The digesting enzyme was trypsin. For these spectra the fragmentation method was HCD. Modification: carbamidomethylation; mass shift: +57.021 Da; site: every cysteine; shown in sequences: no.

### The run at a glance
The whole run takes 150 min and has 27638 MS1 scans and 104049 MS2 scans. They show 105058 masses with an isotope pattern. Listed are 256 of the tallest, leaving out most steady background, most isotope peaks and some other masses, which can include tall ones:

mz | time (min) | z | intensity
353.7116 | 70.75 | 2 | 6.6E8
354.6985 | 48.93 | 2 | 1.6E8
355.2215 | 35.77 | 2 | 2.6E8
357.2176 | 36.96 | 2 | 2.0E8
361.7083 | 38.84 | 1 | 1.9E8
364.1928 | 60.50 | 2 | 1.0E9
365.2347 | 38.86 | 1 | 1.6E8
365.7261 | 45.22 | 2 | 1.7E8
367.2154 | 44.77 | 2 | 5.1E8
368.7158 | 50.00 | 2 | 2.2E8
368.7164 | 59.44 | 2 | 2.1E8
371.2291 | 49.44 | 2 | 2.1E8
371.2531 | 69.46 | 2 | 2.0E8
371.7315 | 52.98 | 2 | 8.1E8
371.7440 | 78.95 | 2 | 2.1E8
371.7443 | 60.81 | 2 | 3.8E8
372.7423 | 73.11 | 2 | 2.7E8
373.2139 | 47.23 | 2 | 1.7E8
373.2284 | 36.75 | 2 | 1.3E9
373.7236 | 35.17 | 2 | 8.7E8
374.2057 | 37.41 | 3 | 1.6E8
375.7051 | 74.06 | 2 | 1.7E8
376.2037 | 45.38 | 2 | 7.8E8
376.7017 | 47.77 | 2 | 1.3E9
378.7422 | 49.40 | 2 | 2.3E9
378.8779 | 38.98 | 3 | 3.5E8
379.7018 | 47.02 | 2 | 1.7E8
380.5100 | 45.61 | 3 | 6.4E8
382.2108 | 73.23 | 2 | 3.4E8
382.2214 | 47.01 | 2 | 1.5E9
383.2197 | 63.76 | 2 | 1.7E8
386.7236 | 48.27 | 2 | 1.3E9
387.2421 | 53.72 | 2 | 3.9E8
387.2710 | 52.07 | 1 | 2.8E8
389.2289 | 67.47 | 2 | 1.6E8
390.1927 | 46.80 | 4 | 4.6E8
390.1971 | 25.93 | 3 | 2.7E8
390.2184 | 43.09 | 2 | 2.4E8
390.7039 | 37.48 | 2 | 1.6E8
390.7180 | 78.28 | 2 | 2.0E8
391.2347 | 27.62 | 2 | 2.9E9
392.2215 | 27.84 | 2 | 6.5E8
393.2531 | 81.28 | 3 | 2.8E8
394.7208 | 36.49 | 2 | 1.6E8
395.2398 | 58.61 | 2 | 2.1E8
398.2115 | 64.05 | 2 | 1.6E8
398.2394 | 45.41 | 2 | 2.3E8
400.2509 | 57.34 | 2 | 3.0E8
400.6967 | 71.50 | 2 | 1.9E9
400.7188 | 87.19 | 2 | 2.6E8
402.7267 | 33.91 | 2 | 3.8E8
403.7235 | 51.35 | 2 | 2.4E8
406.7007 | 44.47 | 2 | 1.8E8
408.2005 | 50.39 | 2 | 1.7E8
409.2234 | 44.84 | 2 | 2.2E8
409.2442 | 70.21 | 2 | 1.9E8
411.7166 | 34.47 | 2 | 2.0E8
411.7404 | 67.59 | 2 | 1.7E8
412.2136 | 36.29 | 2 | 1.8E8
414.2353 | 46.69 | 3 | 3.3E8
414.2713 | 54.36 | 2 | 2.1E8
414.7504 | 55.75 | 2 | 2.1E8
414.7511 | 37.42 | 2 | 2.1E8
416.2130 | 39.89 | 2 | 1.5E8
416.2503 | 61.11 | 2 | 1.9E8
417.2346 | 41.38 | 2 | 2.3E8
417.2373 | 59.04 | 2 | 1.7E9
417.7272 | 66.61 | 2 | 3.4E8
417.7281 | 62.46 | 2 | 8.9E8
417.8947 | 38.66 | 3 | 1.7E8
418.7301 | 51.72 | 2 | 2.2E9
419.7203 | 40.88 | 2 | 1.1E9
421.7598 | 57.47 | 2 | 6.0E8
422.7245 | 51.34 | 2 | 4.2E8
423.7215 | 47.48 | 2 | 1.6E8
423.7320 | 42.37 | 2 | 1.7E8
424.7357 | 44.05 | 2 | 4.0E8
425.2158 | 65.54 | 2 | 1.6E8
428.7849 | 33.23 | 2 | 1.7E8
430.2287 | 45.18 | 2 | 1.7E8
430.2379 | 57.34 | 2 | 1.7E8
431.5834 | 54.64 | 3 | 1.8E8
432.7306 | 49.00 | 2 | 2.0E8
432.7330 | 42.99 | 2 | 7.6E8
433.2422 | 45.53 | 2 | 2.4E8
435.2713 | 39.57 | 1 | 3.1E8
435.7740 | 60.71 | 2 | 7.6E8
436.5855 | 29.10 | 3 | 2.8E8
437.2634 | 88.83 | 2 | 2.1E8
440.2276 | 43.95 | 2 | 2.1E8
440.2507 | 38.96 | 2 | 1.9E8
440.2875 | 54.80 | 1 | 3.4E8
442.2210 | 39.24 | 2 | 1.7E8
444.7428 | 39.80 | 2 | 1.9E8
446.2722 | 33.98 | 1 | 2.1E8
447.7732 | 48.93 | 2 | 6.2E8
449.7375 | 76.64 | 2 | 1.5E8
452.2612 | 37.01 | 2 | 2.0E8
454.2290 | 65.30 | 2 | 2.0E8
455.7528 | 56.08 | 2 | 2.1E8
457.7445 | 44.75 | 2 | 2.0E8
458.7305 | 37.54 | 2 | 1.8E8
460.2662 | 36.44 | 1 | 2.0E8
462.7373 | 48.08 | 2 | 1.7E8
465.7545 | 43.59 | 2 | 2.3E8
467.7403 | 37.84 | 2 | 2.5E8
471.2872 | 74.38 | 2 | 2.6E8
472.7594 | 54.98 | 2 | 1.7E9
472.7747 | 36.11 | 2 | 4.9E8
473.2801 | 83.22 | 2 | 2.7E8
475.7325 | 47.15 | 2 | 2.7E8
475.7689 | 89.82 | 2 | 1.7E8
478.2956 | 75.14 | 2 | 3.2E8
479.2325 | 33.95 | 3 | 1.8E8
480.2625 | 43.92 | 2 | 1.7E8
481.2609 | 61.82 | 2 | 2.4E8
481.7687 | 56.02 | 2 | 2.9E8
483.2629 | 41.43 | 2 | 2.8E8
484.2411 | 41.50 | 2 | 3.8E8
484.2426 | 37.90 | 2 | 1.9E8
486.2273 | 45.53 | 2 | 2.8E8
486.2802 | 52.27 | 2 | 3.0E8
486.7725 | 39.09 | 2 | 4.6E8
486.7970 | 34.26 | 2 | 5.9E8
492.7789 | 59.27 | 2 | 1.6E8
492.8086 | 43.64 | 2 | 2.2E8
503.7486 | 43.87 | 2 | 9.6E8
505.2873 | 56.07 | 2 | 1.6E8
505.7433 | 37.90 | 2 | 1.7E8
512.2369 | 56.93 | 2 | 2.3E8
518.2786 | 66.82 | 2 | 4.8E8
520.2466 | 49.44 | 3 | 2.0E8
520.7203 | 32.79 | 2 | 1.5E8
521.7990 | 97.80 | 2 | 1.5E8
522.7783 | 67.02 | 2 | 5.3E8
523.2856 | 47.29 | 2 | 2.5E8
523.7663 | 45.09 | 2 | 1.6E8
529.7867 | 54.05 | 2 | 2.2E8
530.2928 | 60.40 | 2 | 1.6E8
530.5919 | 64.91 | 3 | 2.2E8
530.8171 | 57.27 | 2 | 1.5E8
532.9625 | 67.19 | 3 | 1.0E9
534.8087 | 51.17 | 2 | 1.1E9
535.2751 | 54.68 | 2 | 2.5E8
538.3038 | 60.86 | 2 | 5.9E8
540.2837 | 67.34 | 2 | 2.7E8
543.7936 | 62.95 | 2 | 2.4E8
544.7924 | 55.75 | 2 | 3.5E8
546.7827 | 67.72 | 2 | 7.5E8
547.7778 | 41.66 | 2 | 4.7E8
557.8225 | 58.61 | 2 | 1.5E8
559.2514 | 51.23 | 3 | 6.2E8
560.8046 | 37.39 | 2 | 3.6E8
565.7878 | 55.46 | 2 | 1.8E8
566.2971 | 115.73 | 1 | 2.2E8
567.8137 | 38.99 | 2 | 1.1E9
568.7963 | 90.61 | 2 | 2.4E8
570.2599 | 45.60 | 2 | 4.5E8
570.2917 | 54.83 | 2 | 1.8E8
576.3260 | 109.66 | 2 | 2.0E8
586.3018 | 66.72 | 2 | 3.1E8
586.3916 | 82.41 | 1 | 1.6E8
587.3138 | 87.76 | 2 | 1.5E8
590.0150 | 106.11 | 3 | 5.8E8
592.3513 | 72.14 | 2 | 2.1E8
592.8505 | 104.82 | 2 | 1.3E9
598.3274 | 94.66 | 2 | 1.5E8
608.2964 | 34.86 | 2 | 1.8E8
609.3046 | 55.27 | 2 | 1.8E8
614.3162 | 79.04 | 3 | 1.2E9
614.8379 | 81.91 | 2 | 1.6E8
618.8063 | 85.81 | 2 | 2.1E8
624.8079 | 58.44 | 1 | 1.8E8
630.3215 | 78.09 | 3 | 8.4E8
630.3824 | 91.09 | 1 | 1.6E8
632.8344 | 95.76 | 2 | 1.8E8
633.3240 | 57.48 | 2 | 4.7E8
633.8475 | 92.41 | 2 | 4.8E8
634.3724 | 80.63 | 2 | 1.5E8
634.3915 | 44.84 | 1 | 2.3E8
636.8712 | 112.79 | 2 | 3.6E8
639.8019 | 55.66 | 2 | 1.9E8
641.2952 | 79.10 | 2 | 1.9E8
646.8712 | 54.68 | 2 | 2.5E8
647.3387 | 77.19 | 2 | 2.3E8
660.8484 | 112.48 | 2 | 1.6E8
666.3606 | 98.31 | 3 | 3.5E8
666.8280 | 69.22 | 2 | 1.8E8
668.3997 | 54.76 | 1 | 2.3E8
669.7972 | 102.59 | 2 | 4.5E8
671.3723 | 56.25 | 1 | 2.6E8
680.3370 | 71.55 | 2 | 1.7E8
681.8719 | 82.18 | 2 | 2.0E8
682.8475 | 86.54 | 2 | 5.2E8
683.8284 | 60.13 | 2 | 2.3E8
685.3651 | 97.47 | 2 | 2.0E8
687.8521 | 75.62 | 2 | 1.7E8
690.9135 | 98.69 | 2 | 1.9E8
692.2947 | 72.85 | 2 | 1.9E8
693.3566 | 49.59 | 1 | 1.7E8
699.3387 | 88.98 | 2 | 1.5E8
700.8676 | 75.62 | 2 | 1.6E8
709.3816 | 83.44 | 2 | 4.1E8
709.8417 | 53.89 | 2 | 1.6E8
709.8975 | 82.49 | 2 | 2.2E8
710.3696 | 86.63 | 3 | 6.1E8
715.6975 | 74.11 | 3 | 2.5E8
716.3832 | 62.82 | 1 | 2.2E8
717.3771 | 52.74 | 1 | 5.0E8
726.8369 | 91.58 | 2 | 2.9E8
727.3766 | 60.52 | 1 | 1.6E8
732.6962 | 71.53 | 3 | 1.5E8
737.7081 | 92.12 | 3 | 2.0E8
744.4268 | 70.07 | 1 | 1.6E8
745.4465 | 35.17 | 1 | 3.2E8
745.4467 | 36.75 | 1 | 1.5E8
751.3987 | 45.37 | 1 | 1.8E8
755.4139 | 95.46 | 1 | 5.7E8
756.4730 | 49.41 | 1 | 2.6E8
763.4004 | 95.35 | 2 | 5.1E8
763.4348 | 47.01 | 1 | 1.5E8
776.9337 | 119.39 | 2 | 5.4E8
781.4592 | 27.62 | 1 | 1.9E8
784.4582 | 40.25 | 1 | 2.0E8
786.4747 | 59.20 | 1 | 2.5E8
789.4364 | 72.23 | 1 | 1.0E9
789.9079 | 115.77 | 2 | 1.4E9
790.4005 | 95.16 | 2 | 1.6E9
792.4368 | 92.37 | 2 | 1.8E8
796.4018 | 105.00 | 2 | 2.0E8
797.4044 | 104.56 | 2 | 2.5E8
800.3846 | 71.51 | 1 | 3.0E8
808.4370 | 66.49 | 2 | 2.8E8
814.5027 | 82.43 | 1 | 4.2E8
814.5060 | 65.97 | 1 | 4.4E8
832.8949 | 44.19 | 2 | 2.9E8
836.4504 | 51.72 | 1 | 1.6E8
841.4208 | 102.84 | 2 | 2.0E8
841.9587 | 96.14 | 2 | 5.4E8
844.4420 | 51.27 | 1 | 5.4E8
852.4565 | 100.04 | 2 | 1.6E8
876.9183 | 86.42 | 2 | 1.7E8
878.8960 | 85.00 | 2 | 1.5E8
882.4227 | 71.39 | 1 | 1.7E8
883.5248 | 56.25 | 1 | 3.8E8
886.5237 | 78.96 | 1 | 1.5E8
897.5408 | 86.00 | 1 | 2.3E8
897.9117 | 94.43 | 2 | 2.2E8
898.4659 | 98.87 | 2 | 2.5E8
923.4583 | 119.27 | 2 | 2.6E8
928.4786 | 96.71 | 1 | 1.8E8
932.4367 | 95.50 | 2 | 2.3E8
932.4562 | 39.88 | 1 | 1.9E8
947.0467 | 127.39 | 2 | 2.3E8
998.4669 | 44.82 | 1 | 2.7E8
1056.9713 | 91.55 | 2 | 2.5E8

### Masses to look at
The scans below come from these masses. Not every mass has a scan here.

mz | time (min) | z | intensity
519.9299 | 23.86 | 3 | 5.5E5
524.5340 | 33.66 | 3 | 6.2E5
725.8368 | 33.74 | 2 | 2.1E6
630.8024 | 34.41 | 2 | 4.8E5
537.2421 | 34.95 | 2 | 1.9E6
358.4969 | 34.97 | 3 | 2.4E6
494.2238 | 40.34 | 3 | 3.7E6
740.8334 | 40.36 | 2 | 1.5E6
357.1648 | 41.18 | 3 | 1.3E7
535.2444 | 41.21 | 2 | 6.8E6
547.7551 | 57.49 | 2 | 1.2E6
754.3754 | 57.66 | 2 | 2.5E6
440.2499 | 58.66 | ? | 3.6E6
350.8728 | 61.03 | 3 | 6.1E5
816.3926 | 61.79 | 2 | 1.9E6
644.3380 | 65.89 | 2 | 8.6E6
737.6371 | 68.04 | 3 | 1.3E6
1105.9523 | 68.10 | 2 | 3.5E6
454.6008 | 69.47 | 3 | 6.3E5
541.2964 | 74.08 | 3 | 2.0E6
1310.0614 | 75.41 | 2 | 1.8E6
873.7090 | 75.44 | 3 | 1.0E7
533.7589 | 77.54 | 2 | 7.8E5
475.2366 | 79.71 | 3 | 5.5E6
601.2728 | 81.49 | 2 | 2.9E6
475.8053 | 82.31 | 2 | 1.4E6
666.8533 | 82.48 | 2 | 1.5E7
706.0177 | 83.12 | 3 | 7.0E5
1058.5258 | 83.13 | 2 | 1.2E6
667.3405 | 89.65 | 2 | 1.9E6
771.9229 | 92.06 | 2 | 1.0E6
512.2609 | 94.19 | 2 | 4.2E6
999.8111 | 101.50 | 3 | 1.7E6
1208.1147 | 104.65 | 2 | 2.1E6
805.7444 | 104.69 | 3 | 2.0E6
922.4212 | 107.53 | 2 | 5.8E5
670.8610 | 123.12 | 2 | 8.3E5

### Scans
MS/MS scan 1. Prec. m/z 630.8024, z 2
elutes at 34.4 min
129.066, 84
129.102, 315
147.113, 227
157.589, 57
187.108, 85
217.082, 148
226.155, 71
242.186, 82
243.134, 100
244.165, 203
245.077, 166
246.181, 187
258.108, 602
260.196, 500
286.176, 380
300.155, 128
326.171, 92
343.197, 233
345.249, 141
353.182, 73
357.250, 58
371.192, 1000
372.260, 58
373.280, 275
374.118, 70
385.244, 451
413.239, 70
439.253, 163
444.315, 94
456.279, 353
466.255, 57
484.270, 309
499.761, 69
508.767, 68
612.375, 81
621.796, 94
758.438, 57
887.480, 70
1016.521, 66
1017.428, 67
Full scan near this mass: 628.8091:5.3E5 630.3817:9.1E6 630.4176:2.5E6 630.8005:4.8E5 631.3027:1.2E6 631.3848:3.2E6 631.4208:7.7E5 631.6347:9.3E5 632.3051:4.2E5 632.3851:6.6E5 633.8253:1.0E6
Interpretation: DEEEEEKKPK, 0.99
Fragment annotation: 129.102 y1-18 | 147.113 y1 | 217.082 a2 | 226.155 y2-18 | 244.165 y2 | 245.077 b2 | 372.260 y3 | 374.118 b3 | 499.761 y8-18^2 | 508.767 y8^2 | 612.375 y5-17 | 621.796 precursor-18^2 | 758.438 y6 | 887.480 y7 | 1016.521 y8 | 1017.428 b8

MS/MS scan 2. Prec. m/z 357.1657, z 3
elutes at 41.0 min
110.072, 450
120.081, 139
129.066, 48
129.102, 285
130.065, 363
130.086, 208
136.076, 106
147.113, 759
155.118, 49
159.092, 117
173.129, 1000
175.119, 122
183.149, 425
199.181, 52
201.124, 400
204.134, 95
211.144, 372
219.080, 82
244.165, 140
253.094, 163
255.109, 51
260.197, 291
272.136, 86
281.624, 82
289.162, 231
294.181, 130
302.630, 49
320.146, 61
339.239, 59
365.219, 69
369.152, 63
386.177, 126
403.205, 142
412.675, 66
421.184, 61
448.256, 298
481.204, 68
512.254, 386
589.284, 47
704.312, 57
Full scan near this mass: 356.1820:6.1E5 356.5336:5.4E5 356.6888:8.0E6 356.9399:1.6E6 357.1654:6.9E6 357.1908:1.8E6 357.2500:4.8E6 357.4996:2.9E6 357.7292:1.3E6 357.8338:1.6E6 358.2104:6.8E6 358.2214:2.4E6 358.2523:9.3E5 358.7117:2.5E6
Interpretation: DIHDWNNR, 0.99
Fragment annotation: 110.072 immonium H | 159.092 immonium W | 175.119 y1 | 201.124 a2 | 272.136 y2-17 | 289.162 y2 | 386.177 y3-17 | 403.205 y3 | 412.675 y6-17^2 | 481.204 b4 | 589.284 y4 | 704.312 y5

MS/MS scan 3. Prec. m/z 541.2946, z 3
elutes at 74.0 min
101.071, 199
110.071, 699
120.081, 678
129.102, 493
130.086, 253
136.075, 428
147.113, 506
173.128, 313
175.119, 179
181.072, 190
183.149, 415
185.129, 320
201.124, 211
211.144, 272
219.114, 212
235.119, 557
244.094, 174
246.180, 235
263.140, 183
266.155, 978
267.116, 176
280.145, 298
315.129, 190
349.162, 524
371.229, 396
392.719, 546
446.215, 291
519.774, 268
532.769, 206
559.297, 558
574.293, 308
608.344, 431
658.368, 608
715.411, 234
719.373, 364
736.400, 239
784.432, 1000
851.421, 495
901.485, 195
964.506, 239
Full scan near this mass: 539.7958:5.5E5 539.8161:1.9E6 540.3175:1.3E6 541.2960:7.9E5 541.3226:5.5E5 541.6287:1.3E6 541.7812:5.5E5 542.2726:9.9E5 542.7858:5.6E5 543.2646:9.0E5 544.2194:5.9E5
Interpretation: PHNPIVLDQGTGFVK, 0.99
Fragment annotation: 101.071 immonium Q | 110.071 immonium H | 120.081 immonium F | 129.102 y1-18 | 130.086 y1-17 | 147.113 y1 | 183.149 internal PI-28 | 211.144 internal PI | 235.119 b2 | 244.094 internal DQ | 246.180 y2 | 349.162 b3 | 446.215 b4 | 559.297 b5 | 608.344 y6 | 658.368 b6 | 719.373 y7-17 | 736.400 y7 | 851.421 y8 | 964.506 y9

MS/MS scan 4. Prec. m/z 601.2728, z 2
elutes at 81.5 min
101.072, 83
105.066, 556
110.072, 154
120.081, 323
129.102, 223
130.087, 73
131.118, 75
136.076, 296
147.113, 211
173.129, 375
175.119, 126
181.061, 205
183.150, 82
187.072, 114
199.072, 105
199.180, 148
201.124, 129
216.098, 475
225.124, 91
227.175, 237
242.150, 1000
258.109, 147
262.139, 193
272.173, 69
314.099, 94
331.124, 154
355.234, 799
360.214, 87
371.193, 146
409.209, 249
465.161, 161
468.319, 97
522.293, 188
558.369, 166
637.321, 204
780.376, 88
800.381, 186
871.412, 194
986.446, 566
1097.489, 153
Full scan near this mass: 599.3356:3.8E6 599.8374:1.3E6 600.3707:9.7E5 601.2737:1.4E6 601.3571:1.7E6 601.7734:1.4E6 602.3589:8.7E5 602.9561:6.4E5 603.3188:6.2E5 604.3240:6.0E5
Interpretation: SQDAYDLFDK, 0.99
Fragment annotation: 101.072 immonium Q | 120.081 immonium F | 129.102 y1-18 | 130.087 y1-17 | 136.076 immonium Y | 147.113 y1 | 187.072 internal DA | 199.072 b2-17 | 216.098 b2 | 262.139 y2 | 314.099 b3-17 | 331.124 b3 | 409.209 y3 | 465.161 internal DAYD | 522.293 y4 | 637.321 y5 | 800.381 y6 | 871.412 y7 | 986.446 y8 | 1097.489 y9-17

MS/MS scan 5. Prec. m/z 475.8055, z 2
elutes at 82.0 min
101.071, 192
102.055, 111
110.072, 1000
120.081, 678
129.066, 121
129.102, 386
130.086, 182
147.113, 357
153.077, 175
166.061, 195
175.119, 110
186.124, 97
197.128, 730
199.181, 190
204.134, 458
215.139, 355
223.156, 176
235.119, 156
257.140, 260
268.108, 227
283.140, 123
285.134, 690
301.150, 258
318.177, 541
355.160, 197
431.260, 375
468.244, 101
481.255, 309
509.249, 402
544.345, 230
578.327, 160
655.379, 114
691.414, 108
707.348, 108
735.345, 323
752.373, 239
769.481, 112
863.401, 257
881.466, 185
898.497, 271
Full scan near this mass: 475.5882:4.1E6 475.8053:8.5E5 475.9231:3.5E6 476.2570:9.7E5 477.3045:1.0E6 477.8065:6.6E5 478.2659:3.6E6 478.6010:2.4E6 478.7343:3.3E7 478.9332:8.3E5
Interpretation: HIVDLLLK, 0.55
Fragment annotation: 110.072 immonium H | 129.102 y1-18 | 130.086 y1-17 | 147.113 y1 | 223.156 a2 | 578.327 b5 | 691.414 b6

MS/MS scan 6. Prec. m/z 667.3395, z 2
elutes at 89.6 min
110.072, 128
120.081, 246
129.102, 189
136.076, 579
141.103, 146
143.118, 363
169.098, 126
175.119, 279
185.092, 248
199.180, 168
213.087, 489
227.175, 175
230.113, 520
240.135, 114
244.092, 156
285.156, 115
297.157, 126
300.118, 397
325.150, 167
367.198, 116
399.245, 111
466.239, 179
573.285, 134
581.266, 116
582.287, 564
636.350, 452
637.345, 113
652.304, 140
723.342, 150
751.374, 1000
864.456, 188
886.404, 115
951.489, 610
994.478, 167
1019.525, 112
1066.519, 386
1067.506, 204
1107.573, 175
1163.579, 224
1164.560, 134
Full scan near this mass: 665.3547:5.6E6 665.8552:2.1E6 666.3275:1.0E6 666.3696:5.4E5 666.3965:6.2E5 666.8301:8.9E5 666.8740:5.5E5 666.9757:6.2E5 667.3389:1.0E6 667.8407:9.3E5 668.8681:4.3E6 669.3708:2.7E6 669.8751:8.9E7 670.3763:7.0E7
Interpretation: GIPDSLN[Deamidated]GQYLR, 0.99
Fragment annotation: 136.076 immonium Y | 143.118 a2 | 175.119 y1 | 185.092 internal PD-28 | 213.087 internal PD | 300.118 internal PDS | 573.285 y10-18^2 | 582.287 y10^2 | 636.350 y5 | 751.374 y6 | 864.456 y7 | 951.489 y8 | 1066.519 y9 | 1163.579 y10

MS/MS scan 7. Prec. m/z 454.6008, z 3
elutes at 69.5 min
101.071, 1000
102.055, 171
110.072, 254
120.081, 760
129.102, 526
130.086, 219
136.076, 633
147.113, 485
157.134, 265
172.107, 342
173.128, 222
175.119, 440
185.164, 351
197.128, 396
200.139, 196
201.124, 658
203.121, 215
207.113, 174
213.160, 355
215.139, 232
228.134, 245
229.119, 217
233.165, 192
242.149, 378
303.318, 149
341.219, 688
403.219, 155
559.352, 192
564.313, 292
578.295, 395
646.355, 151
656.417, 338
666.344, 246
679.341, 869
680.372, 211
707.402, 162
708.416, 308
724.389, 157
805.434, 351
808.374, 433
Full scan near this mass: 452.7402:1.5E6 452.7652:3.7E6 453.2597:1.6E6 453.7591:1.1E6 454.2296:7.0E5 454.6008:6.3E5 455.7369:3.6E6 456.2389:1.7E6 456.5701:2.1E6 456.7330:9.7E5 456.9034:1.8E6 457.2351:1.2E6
Interpretation: LSHASIPPAILSR, 0.50
Fragment annotation: 110.072 immonium H | 173.128 a2 | 175.119 y1 | 201.124 b2 | 559.352 y5 | 656.417 y6

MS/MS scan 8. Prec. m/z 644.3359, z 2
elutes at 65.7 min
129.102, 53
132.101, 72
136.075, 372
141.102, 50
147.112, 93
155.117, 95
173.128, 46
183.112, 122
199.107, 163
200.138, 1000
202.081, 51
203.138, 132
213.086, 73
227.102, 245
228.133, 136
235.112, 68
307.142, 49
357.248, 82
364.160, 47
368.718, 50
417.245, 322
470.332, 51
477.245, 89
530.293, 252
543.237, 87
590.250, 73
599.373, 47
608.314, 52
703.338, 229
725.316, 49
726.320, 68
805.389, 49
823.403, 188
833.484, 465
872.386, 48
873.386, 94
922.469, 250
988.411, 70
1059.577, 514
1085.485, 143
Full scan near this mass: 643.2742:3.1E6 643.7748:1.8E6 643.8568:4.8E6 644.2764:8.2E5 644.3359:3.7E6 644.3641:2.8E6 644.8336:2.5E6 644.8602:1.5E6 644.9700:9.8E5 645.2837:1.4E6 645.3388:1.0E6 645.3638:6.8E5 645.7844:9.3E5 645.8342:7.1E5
Interpretation: VTGGGHVSQVYAI, 0.90
Fragment annotation: 132.101 y1 | 136.075 immonium Y | 173.128 a2 | 183.112 b2-18 | 203.138 y2 | 608.314 b7 | 805.389 b9-18 | 823.403 b9 | 922.469 b10

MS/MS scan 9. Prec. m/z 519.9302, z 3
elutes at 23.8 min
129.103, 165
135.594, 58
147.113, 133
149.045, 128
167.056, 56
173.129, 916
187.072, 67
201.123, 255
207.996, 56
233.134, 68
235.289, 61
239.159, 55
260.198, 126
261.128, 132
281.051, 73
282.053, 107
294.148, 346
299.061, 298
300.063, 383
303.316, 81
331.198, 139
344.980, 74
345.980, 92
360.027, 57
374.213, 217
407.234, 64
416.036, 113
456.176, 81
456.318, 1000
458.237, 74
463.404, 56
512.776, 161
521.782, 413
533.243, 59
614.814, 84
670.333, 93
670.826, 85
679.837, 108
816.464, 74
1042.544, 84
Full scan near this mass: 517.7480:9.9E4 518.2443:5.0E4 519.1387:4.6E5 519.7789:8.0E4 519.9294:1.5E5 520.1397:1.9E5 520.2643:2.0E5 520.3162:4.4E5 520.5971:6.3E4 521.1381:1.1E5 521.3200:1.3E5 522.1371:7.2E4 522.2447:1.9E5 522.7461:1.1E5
Interpretation: SLEGEPENDKKPSK, 0.90
Fragment annotation: 129.103 y1-18 | 147.113 y1 | 173.129 a2 | 201.123 b2 | 331.198 y3 | 456.176 internal PEND | 512.776 y9-18^2 | 521.782 y9^2 | 614.814 y11^2 | 670.333 y12-18^2 | 670.826 y12-17^2 | 816.464 y7 | 1042.544 y9

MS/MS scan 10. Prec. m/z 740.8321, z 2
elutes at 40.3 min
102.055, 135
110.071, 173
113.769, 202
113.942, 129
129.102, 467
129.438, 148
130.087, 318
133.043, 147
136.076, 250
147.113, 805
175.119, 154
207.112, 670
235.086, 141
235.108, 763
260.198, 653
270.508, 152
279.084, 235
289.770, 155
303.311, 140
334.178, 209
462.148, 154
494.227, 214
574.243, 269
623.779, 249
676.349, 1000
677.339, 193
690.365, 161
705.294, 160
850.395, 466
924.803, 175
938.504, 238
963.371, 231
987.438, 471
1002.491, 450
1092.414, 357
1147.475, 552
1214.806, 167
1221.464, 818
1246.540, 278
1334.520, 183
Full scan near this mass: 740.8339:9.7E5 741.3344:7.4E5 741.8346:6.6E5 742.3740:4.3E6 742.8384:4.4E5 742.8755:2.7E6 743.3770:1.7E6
Interpretation: AYVCHCTAEEIK, 0.99
Fragment annotation: 102.055 immonium E | 110.071 immonium H | 129.102 y1-18 | 130.087 y1-17 | 133.043 immonium C(cam) | 136.076 immonium Y | 147.113 y1 | 207.112 a2 | 235.108 b2 | 260.198 y2 | 334.178 b3 | 494.227 y8^2 | 574.243 y9^2 | 623.779 y10^2 | 690.365 y6 | 850.395 y7 | 963.371 b8 | 987.438 y8 | 1092.414 b9 | 1147.475 y9 | 1221.464 b10 | 1246.540 y10

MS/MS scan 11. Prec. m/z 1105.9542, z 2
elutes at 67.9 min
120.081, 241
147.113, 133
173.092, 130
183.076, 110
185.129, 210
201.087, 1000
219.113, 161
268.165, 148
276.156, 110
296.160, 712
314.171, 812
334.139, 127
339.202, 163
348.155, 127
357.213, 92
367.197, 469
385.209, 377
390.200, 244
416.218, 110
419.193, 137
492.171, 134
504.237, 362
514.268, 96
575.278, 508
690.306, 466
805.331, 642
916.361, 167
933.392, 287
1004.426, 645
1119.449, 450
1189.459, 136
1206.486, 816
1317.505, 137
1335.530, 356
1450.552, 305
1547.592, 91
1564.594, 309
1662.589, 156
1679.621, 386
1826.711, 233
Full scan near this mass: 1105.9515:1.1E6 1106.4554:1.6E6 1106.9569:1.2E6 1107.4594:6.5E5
Interpretation: EALAFDNDESDAQDDANNEK, 0.99
Fragment annotation: 120.081 immonium F | 147.113 y1 | 173.092 a2 | 183.076 b2-18 | 185.129 internal AL | 201.087 b2 | 219.113 internal AF | 276.156 y2 | 296.160 b3-18 | 314.171 b3 | 334.139 internal AFD | 357.213 a4 | 367.197 b4-18 | 385.209 b4 | 390.200 y3 | 492.171 internal FDND | 504.237 y4 | 514.268 b5-18 | 575.278 y5 | 690.306 y6 | 805.331 y7 | 916.361 y8-17 | 933.392 y8 | 1004.426 y9 | 1119.449 y10 | 1189.459 b11-18 | 1206.486 y11 | 1317.505 y12-18 | 1335.530 y12 | 1450.552 y13 | 1564.594 y14 | 1662.589 y15-17 | 1679.621 y15 | 1826.711 y16

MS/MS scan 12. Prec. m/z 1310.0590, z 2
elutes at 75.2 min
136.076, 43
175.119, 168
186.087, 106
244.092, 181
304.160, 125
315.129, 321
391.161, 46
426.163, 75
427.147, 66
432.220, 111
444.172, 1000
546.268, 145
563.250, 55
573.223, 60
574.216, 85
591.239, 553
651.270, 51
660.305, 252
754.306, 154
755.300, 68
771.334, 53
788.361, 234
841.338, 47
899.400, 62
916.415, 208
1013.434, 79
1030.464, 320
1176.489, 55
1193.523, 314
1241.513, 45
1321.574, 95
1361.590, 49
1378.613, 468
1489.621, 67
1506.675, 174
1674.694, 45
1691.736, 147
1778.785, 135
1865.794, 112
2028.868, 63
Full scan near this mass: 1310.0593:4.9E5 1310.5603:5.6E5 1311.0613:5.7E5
Interpretation: [Acetyl]-SANEFYSSGQQGQYNQQNNQER, 0.99
Fragment annotation: 136.076 immonium Y | 175.119 y1 | 186.087 internal AN | 244.092 internal NE | 304.160 y2 | 315.129 b3 | 391.161 internal NEF | 426.163 b4-18 | 427.147 b4-17 | 432.220 y3 | 444.172 b4 | 546.268 y4 | 573.223 b5-18 | 574.216 b5-17 | 591.239 b5 | 660.305 y5 | 754.306 b6 | 771.334 y6-17 | 788.361 y6 | 841.338 b7 | 899.400 y7-17 | 916.415 y7 | 1013.434 y8-17 | 1030.464 y8 | 1176.489 y9-17 | 1193.523 y9 | 1241.513 b11 | 1321.574 y10 | 1361.590 y11-17 | 1378.613 y11 | 1489.621 y12-17 | 1506.675 y12 | 1674.694 y14-17 | 1691.736 y14 | 1778.785 y15 | 1865.794 y16 | 2028.868 y17

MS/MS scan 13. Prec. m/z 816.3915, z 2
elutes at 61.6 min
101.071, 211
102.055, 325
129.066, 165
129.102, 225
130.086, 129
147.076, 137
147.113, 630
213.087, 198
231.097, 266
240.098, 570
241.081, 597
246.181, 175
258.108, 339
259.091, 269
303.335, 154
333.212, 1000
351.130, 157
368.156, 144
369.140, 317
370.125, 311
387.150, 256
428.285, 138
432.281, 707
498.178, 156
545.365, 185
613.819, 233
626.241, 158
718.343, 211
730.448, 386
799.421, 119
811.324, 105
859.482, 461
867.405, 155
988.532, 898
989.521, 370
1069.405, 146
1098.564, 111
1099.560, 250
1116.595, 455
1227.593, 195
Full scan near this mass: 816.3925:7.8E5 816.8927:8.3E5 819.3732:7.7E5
Interpretation: EEEQQEENAIVSVK, 0.98
Fragment annotation: 101.071 immonium Q | 102.055 a1 | 129.102 y1-18 | 130.086 y1-17 | 147.113 y1 | 231.097 a2 | 240.098 internal EQ-18 | 241.081 b2-18 | 246.181 y2 | 258.108 internal EQ | 259.091 b2 | 333.212 y3 | 369.140 internal EEQ-18 | 370.125 b3-18 | 387.150 internal EEQ | 432.281 y4 | 498.178 b4-18 | 545.365 y5 | 613.819 y11-18^2 | 626.241 b5-18 | 730.448 y7 | 859.482 y8 | 988.532 y9 | 1069.405 b9-18 | 1098.564 y10-18 | 1099.560 y10-17 | 1116.595 y10

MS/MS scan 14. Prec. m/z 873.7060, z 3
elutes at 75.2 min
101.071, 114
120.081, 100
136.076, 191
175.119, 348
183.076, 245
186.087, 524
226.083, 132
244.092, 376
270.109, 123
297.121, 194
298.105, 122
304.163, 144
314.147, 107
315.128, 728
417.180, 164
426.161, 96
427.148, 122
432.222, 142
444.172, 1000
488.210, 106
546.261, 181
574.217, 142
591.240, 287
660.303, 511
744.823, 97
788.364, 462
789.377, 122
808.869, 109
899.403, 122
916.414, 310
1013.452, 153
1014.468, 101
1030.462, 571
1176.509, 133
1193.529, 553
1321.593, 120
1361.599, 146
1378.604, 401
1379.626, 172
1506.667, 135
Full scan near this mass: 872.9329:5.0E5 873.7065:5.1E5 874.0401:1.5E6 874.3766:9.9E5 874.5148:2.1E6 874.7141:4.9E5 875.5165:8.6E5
Same neutral mass as scan 12, in a different charge state and at about the same time. Recurring here: that scan's y5, y6, y7, y8, y9, y10, y11 and y12.
Interpretation: [Acetyl]-SANEFYSSGQQGQYNQQNNQER, 0.99
Fragment annotation: 101.071 immonium Q | 120.081 immonium F | 136.076 immonium Y | 175.119 y1 | 183.076 b2-18 | 186.087 internal AN | 226.083 internal NE-18 | 244.092 internal NE | 297.121 b3-18 | 298.105 b3-17 | 304.163 y2 | 314.147 internal GQQ | 315.128 b3 | 426.161 b4-18 | 427.148 b4-17 | 432.222 y3 | 444.172 b4 | 546.261 y4 | 574.217 b5-17 | 591.240 b5 | 660.303 y5 | 744.823 y12-18^2 | 788.364 y6 | 808.869 y13-18^2 | 899.403 y7-17 | 916.414 y7 | 1013.452 y8-17 | 1030.462 y8 | 1176.509 y9-17 | 1193.529 y9 | 1321.593 y10 | 1361.599 y11-17 | 1378.604 y11 | 1506.667 y12

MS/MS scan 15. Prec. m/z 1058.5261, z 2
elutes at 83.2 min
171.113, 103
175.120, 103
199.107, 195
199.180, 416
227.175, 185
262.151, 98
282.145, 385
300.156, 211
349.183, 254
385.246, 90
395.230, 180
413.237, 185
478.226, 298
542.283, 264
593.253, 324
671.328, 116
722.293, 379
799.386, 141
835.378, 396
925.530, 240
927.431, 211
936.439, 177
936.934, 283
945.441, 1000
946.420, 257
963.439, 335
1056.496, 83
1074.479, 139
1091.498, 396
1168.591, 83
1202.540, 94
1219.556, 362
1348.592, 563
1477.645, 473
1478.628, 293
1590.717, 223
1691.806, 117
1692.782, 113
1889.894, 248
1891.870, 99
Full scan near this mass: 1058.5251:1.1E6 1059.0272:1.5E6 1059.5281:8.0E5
Interpretation: IIPTTLEEQQQLEDESSR, 0.99
Fragment annotation: 171.113 internal PT-28 | 175.120 y1 | 199.107 internal PT | 199.180 a2 | 227.175 b2 | 262.151 y2 | 282.145 internal PTT-18 | 300.156 internal PTT | 349.183 y3 | 413.237 internal IPTT | 478.226 y4 | 542.283 internal PTTLE | 593.253 y5 | 671.328 internal PTTLEE | 722.293 y6 | 835.378 y7 | 936.439 y16-18^2 | 936.934 y16-17^2 | 945.441 y16^2 | 946.420 y8-17 | 963.439 y8 | 1074.479 y9-17 | 1091.498 y9 | 1202.540 y10-17 | 1219.556 y10 | 1348.592 y11 | 1477.645 y12 | 1590.717 y13 | 1889.894 y16

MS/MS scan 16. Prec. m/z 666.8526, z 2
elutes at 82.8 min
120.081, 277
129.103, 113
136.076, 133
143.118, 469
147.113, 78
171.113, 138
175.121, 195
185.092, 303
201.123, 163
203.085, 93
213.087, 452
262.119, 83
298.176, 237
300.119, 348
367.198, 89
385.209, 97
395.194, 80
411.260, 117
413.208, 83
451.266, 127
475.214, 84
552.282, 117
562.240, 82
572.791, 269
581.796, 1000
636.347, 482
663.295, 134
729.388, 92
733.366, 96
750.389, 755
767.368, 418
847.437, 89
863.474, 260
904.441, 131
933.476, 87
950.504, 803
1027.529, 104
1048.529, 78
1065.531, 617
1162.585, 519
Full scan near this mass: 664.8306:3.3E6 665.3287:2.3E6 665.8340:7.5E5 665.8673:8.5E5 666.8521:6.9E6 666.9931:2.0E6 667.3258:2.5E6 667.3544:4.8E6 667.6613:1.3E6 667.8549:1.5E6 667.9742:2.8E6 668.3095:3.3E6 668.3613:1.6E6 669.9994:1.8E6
Relative to scan 6, this peptide measures about 0.97 Da lighter. Shared peaks include scan 6's y1 and y5. Shifted by that mass: scan 6's y6 to 750.389, y7 to 863.474, y8 to 950.504, y9 to 1065.531, y10 to 1162.585.
Interpretation: GIPDSLNGQYLR, 0.99
Fragment annotation: 136.076 immonium Y | 143.118 a2 | 171.113 b2 | 175.121 y1 | 185.092 internal PD-28 | 201.123 internal SL | 213.087 internal PD | 300.119 internal PDS | 451.266 y3 | 572.791 y10-18^2 | 581.796 y10^2 | 636.347 y5 | 733.366 y6-17 | 750.389 y6 | 863.474 y7 | 933.476 y8-17 | 950.504 y8 | 1065.531 y9 | 1162.585 y10

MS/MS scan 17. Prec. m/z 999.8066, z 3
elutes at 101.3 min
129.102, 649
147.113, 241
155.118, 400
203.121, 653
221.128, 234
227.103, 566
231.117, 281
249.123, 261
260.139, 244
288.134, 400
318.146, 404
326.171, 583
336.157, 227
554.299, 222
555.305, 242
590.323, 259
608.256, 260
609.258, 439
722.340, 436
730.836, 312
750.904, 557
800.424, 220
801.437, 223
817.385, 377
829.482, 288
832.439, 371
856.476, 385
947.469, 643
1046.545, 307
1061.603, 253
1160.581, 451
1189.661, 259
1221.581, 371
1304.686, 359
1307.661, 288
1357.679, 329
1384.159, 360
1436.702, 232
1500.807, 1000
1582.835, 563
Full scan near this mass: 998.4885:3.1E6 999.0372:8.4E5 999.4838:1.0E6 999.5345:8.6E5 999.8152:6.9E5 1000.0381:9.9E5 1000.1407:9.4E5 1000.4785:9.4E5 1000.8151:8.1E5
Interpretation: VMPEVPQHEPSTTQEFNVDELSNELK, 0.90
Fragment annotation: 129.102 y1-18 | 147.113 y1 | 203.121 a2 | 231.117 b2 | 326.171 internal PEV | 590.323 y5 | 832.439 y7 | 947.469 y8 | 1046.545 y9 | 1160.581 y10 | 1221.581 y21^2 | 1307.661 y11 | 1384.159 y24^2 | 1436.702 y12

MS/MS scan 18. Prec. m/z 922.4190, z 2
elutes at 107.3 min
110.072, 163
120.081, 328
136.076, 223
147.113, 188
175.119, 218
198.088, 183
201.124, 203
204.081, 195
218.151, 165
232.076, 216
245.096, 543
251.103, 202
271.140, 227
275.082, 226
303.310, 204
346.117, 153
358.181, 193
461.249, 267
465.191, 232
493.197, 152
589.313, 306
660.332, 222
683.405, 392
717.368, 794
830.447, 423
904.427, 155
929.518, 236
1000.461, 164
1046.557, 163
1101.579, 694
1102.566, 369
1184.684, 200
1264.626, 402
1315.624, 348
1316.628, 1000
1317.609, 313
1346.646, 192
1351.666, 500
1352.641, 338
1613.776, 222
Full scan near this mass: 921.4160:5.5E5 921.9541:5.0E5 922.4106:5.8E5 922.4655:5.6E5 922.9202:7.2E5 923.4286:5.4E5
Interpretation: ACGGFSYGDVLGAGAGWAK, 0.90
Fragment annotation: 120.081 immonium F | 136.076 immonium Y | 147.113 y1 | 201.124 y2-17 | 204.081 a2 | 218.151 y2 | 232.076 b2 | 251.103 internal SY | 275.082 internal CGG | 346.117 b4 | 461.249 y4 | 589.313 y6 | 717.368 y8 | 830.447 y9 | 929.518 y10 | 1101.579 y12 | 1264.626 y13 | 1351.666 y14

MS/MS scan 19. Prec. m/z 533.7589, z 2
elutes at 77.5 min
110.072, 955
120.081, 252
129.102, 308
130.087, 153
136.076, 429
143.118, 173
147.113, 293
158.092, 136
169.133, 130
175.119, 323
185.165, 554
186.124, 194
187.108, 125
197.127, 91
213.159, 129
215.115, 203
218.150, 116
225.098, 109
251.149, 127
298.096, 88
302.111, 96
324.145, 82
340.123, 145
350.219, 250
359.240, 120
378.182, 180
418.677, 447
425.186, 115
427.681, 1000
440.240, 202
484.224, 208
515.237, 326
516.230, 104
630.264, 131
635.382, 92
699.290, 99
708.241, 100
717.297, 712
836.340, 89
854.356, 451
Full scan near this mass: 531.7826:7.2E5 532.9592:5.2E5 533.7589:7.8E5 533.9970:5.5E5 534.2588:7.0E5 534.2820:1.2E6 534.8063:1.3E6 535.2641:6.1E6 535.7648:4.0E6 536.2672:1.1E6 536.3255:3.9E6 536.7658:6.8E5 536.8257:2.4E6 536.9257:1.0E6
Interpretation: VLHSDHCAK, 0.99
Fragment annotation: 110.072 immonium H | 129.102 y1-18 | 130.087 y1-17 | 147.113 y1 | 185.165 a2 | 213.159 b2 | 218.150 y2 | 225.098 internal HS | 251.149 internal LH | 298.096 internal HC | 340.123 internal HSD | 350.219 b3 | 378.182 y3 | 418.677 y7-18^2 | 425.186 b7^2 | 427.681 y7^2 | 484.224 y8^2 | 515.237 y4 | 630.264 y5 | 699.290 y6-18 | 717.297 y6 | 836.340 y7-18 | 854.356 y7

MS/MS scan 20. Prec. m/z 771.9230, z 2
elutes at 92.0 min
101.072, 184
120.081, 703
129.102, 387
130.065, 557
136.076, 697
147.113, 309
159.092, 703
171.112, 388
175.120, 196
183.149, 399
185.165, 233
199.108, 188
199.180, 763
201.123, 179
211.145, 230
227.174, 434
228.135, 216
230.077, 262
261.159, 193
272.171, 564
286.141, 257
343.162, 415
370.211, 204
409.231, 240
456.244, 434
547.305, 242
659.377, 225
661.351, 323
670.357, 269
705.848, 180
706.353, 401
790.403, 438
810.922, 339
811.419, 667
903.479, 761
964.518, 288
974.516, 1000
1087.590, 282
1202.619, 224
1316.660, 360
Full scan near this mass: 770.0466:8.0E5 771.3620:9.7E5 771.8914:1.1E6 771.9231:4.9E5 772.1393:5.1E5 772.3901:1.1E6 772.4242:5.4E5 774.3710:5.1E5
Interpretation: LLNDLALENGEITK, 0.99
Fragment annotation: 129.102 y1-18 | 147.113 y1 | 199.180 a2 | 227.174 b2 | 343.162 internal LND | 456.244 b4 | 547.305 y5 | 661.351 y6 | 790.403 y7 | 903.479 y8 | 974.516 y9 | 1087.590 y10 | 1202.619 y11 | 1316.660 y12

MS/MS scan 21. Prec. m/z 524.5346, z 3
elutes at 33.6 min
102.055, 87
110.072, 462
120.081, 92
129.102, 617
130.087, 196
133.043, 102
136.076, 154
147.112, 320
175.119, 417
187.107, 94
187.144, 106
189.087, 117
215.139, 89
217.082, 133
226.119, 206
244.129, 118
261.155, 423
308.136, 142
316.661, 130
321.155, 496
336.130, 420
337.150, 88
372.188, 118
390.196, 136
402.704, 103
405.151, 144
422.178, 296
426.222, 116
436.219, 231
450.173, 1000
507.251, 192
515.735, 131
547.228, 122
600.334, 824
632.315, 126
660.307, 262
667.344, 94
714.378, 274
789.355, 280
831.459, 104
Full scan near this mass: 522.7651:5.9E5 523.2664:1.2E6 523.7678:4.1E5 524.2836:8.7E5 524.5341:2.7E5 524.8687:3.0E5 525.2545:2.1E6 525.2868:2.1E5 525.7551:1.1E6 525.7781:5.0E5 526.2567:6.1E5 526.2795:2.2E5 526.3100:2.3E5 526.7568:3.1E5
Interpretation: TCGHVFCENCCK, 0.60
Fragment annotation: 102.055 immonium E | 110.072 immonium H | 120.081 immonium F | 129.102 y1-18 | 130.087 y1-17 | 133.043 immonium C(cam) | 147.112 y1

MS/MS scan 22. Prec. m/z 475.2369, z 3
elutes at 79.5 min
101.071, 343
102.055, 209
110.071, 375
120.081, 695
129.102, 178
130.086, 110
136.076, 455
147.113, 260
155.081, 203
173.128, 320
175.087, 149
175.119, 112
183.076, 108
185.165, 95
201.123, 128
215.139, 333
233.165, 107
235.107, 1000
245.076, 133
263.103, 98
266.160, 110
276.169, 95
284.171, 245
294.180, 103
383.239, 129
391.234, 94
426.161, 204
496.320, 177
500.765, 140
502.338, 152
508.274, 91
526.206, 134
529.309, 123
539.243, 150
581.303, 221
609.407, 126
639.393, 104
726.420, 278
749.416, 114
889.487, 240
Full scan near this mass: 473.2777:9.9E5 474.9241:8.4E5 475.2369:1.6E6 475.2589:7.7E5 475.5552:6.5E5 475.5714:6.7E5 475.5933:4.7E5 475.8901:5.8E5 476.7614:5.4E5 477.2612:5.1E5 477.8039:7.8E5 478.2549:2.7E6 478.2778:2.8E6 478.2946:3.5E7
Interpretation: DFGSQYSHLITR, 0.99
Fragment annotation: 101.071 immonium Q | 110.071 immonium H | 120.081 immonium F | 136.076 immonium Y | 175.119 y1 | 215.139 internal IT | 235.107 a2 | 263.103 b2 | 276.169 y2 | 500.765 y8-17^2 | 502.338 y4 | 581.303 y10^2 | 639.393 y5 | 726.420 y6 | 889.487 y7

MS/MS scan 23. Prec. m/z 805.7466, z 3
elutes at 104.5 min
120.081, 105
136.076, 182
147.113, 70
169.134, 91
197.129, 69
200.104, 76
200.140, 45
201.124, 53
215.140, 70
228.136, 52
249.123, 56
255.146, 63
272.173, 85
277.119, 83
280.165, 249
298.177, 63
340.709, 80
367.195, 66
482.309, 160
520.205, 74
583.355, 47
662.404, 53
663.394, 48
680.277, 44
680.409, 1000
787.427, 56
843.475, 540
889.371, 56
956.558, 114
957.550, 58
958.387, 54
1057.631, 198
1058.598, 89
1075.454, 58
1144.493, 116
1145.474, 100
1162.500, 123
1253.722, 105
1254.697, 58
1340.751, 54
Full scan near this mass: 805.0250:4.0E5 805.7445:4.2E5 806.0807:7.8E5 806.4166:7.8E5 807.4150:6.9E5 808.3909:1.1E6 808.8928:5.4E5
Interpretation: FEENPSNASVSPVTIYPTPIPR, 0.99
Fragment annotation: 120.081 immonium F | 136.076 immonium Y | 169.134 internal PV-28 | 197.129 internal PV | 201.124 internal VT | 215.140 internal TI | 249.123 a2 | 255.146 y2-17 | 272.173 y2 | 277.119 b2 | 280.165 internal PVT-18 | 298.177 internal PVT | 340.709 y6^2 | 482.309 y4 | 520.205 b4 | 583.355 y5 | 662.404 y6-18 | 680.409 y6 | 843.475 y7 | 889.371 b8 | 956.558 y8 | 958.387 b9-18 | 1144.493 b11-18 | 1145.474 b11-17 | 1162.500 b11 | 1253.722 y11 | 1340.751 y12

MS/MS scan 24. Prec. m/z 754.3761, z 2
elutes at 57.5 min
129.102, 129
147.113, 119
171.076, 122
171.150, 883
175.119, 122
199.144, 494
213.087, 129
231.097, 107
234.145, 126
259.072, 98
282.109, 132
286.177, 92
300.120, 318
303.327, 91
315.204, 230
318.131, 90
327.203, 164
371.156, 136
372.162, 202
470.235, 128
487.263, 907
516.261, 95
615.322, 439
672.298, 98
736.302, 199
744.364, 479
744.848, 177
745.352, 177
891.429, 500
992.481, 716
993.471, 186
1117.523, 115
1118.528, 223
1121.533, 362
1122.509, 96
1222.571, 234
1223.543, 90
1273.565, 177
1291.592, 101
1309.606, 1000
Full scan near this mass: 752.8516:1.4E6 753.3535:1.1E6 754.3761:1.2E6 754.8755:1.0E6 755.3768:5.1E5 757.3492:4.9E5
Interpretation: VVSTETFEQPSQR, 0.99
Fragment annotation: 171.150 a2 | 175.119 y1 | 199.144 b2 | 213.087 internal TE-18 | 231.097 internal TE | 286.177 b3 | 300.120 internal STE-18 | 318.131 internal STE | 470.235 y4-17 | 487.263 y4 | 615.322 y5 | 744.364 y6 | 891.429 y7 | 992.481 y8 | 1118.528 b10 | 1121.533 y9 | 1222.571 y10 | 1291.592 y11-18 | 1309.606 y11

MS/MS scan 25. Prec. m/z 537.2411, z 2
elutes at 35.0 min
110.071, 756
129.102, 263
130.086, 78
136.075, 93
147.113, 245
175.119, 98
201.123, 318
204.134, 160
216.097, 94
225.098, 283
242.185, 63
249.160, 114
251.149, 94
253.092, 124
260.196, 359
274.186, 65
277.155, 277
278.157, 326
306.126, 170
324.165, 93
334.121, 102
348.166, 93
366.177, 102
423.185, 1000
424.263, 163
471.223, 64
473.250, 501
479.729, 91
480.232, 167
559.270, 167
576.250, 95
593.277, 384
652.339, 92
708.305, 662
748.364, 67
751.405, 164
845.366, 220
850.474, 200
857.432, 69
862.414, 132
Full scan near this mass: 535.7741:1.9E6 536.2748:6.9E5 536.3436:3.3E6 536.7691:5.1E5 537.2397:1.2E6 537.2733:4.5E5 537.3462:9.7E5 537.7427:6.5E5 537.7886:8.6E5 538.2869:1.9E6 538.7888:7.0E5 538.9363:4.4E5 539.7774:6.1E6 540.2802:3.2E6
Compared with scan 2, the neutral mass is about 3.99 Da heavier. Shared peaks include scan 2's y1. Moved by the same mass: that scan's y4 to 593.277, y5 to 708.305.
Interpretation: DIHDW[Trp->Kynurenin]NNR, 0.85
Fragment annotation: 110.071 immonium H | 175.119 y1 | 201.123 a2 | 225.098 internal HD-28 | 251.149 internal IH | 253.092 internal HD | 348.166 b3-18 | 366.177 b3 | 423.185 y6^2 | 479.729 y7^2 | 576.250 y4-17 | 593.277 y4 | 708.305 y5 | 845.366 y6

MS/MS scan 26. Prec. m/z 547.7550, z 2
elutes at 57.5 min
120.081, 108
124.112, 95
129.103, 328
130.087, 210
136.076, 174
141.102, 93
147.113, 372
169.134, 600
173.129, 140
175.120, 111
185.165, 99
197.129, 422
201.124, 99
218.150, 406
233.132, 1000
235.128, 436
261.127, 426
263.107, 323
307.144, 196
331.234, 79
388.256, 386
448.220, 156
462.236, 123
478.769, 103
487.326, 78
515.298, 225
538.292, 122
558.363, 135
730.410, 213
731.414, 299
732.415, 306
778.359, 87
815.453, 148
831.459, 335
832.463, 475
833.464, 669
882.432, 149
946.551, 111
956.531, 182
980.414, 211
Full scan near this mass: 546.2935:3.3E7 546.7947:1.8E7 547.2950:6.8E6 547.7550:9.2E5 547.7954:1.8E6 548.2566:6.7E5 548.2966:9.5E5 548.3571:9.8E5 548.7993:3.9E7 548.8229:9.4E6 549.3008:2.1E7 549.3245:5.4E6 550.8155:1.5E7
Interpretation: ISDCGVWEK isolated at M+1, 0.80
Fragment annotation: 129.103 y1-18 | 130.087 y1-17 | 147.113 y1 | 173.129 a2 | 201.124 b2 | 462.236 y3 | 778.359 y6 | 980.414 y8

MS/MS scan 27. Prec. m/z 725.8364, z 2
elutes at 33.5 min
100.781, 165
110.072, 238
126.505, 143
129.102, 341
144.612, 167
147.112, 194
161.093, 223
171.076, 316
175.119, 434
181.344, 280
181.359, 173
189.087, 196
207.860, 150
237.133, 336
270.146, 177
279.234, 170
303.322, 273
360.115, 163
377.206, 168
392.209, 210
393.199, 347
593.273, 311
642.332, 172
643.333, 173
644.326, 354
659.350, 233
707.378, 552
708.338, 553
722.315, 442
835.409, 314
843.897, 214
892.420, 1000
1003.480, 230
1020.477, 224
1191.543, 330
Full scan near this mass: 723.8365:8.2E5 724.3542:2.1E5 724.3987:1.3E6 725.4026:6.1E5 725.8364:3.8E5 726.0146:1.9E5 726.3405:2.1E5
Interpretation: TSAGNQGIESETEK, 0.99
Fragment annotation: 129.102 y1-18 | 147.112 y1 | 161.093 a2 | 171.076 b2-18 | 189.087 b2 | 593.273 y5 | 722.315 y6 | 835.409 y7 | 892.420 y8 | 1020.477 y9 | 1191.543 y11

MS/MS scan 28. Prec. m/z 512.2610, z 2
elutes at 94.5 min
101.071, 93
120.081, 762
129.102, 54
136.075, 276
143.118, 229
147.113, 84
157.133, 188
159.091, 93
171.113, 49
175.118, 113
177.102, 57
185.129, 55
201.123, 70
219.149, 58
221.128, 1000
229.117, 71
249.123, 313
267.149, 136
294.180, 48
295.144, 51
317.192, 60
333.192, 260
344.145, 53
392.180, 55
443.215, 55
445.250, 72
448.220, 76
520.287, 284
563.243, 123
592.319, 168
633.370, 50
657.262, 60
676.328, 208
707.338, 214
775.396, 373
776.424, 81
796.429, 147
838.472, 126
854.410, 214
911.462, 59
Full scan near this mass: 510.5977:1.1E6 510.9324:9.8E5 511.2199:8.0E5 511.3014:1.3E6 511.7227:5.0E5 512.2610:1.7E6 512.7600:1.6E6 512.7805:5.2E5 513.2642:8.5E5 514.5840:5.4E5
Interpretation: TFVLDDWK, 0.99
Fragment annotation: 120.081 immonium F | 129.102 y1-18 | 147.113 y1 | 159.091 immonium W | 201.123 internal LD-28 | 221.128 a2 | 229.117 internal LD | 249.123 b2 | 333.192 y2 | 344.145 internal LDD | 443.215 internal VLDD | 448.220 y3 | 563.243 y4 | 676.328 y5 | 775.396 y6

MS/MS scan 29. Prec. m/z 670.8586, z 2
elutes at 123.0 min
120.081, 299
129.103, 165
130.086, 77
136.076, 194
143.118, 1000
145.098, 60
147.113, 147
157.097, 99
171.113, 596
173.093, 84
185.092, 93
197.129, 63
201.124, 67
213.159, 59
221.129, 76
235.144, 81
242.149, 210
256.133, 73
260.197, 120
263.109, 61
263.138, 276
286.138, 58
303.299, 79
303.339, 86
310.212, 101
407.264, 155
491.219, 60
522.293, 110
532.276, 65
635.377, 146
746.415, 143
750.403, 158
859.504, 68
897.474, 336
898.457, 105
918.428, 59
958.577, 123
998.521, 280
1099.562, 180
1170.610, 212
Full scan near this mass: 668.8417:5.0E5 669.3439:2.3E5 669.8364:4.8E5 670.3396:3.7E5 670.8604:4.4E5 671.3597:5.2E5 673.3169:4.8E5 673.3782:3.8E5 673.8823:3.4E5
Interpretation: GIATTFDLDFLK, 0.99
Fragment annotation: 120.081 immonium F | 129.103 y1-18 | 130.086 y1-17 | 143.118 a2 | 145.098 internal AT-28 | 147.113 y1 | 171.113 b2 | 173.093 internal AT | 242.149 b3 | 260.197 y2 | 407.264 y3 | 522.293 y4 | 635.377 y5 | 750.403 y6 | 897.474 y7 | 998.521 y8 | 1099.562 y9 | 1170.610 y10

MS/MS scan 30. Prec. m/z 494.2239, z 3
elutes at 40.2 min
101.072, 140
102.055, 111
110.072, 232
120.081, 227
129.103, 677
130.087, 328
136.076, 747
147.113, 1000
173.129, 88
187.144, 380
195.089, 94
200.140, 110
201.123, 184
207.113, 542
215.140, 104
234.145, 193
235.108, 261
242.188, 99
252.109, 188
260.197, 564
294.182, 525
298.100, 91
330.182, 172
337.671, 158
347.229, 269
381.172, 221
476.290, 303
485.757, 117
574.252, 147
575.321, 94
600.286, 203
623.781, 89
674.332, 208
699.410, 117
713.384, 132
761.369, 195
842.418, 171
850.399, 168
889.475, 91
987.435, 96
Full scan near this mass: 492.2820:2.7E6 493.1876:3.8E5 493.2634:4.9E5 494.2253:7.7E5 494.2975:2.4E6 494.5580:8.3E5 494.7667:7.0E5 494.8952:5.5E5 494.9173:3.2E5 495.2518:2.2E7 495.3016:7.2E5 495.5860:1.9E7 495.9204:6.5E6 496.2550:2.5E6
Same neutral mass as scan 10, in a different charge state and at about the same time. The peaks in common include scan 10's b2, y1, y2, y7, y9^2 and y10^2.
Interpretation: AYVCHCTAEEIK, 0.90
Fragment annotation: 102.055 immonium E | 110.072 immonium H | 129.103 y1-18 | 130.087 y1-17 | 136.076 immonium Y | 147.113 y1 | 207.113 a2 | 235.108 b2 | 242.188 y2-18 | 260.197 y2 | 298.100 internal CH | 574.252 y9^2 | 623.781 y10^2 | 850.399 y7

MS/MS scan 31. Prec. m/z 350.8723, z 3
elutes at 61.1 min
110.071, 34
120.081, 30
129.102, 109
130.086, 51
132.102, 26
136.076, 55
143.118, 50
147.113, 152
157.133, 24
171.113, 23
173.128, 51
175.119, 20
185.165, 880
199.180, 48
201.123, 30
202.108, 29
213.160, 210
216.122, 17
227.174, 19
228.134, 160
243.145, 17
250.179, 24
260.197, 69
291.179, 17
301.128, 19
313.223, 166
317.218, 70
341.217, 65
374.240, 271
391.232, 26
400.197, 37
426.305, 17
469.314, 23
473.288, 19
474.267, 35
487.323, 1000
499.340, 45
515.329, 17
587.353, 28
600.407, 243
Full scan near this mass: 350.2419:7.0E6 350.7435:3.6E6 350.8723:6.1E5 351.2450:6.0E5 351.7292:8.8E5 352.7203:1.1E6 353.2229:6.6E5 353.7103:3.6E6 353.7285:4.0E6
Interpretation: LLLFICGSK, 0.35
Fragment annotation: 120.081 immonium F | 129.102 y1-18 | 130.086 y1-17 | 147.113 y1 | 199.180 a2 | 227.174 b2 | 469.314 b4-18 | 487.323 b4 | 600.407 b5

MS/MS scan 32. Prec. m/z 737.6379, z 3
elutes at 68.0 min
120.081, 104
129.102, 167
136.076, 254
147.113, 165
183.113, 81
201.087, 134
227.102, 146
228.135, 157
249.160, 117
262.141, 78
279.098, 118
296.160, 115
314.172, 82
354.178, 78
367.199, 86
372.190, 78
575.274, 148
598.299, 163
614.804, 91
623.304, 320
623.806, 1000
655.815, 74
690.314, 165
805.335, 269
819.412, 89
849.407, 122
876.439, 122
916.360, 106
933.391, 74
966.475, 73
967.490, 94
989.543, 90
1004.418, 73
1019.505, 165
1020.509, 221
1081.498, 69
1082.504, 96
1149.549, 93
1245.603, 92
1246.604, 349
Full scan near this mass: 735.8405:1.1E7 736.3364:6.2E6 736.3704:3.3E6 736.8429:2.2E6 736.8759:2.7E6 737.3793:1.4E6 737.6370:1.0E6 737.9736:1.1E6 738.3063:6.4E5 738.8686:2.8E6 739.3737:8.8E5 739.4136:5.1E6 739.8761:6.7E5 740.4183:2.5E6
The same neutral mass as scan 11, in a different charge state and at about the same time. The peaks in common include scan 11's b2, b3, y1, y5, y6, y7, y8 and y9.
Interpretation: EALAFDNDESDAQDDANNEK, 0.90
Fragment annotation: 120.081 immonium F | 129.102 y1-18 | 147.113 y1 | 201.087 b2 | 296.160 b3-18 | 314.172 b3 | 367.199 b4-18 | 372.190 y3-18 | 575.274 y5 | 690.314 y6 | 805.335 y7 | 916.360 y8-17 | 933.391 y8 | 1004.418 y9

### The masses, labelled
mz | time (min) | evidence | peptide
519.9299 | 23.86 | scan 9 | SLEGEPENDKKPSK
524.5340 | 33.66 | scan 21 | TCGHVFCENCCK (uncertain)
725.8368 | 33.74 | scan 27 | TSAGNQGIESETEK
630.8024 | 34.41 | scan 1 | DEEEEEKKPK
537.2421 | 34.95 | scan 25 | DIHDW[Trp->Kynurenin]NNR
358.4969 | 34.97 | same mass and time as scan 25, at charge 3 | DIHDW[Trp->Kynurenin]NNR
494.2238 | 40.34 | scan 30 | AYVCHCTAEEIK
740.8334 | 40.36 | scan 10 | AYVCHCTAEEIK
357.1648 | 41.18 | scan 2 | DIHDWNNR
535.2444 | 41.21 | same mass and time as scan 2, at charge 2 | DIHDWNNR
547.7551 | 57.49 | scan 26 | ISDCGVWEK isolated at M+1 (uncertain)
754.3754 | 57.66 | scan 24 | VVSTETFEQPSQR
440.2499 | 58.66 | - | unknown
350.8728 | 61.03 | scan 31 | LLLFICGSK (only a guess)
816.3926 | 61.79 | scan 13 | EEEQQEENAIVSVK
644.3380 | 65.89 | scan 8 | VTGGGHVSQVYAI
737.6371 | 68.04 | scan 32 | EALAFDNDESDAQDDANNEK
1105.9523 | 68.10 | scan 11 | EALAFDNDESDAQDDANNEK
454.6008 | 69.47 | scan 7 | LSHASIPPAILSR (uncertain)
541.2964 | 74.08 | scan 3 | PHNPIVLDQGTGFVK
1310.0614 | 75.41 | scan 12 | [Acetyl]-SANEFYSSGQQGQYNQQNNQER
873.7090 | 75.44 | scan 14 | [Acetyl]-SANEFYSSGQQGQYNQQNNQER
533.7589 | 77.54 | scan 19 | VLHSDHCAK
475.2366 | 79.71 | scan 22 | DFGSQYSHLITR
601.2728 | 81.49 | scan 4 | SQDAYDLFDK
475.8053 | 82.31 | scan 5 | HIVDLLLK (uncertain)
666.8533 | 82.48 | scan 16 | GIPDSLNGQYLR
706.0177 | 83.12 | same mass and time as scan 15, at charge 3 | IIPTTLEEQQQLEDESSR
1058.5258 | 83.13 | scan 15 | IIPTTLEEQQQLEDESSR
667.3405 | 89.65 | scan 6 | GIPDSLN[Deamidated]GQYLR
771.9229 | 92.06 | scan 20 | LLNDLALENGEITK
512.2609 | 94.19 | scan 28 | TFVLDDWK
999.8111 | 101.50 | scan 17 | VMPEVPQHEPSTTQEFNVDELSNELK
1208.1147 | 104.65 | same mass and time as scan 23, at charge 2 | FEENPSNASVSPVTIYPTPIPR
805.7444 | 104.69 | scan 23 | FEENPSNASVSPVTIYPTPIPR
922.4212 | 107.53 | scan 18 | ACGGFSYGDVLGAGAGWAK
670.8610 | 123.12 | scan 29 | GIATTFDLDFLK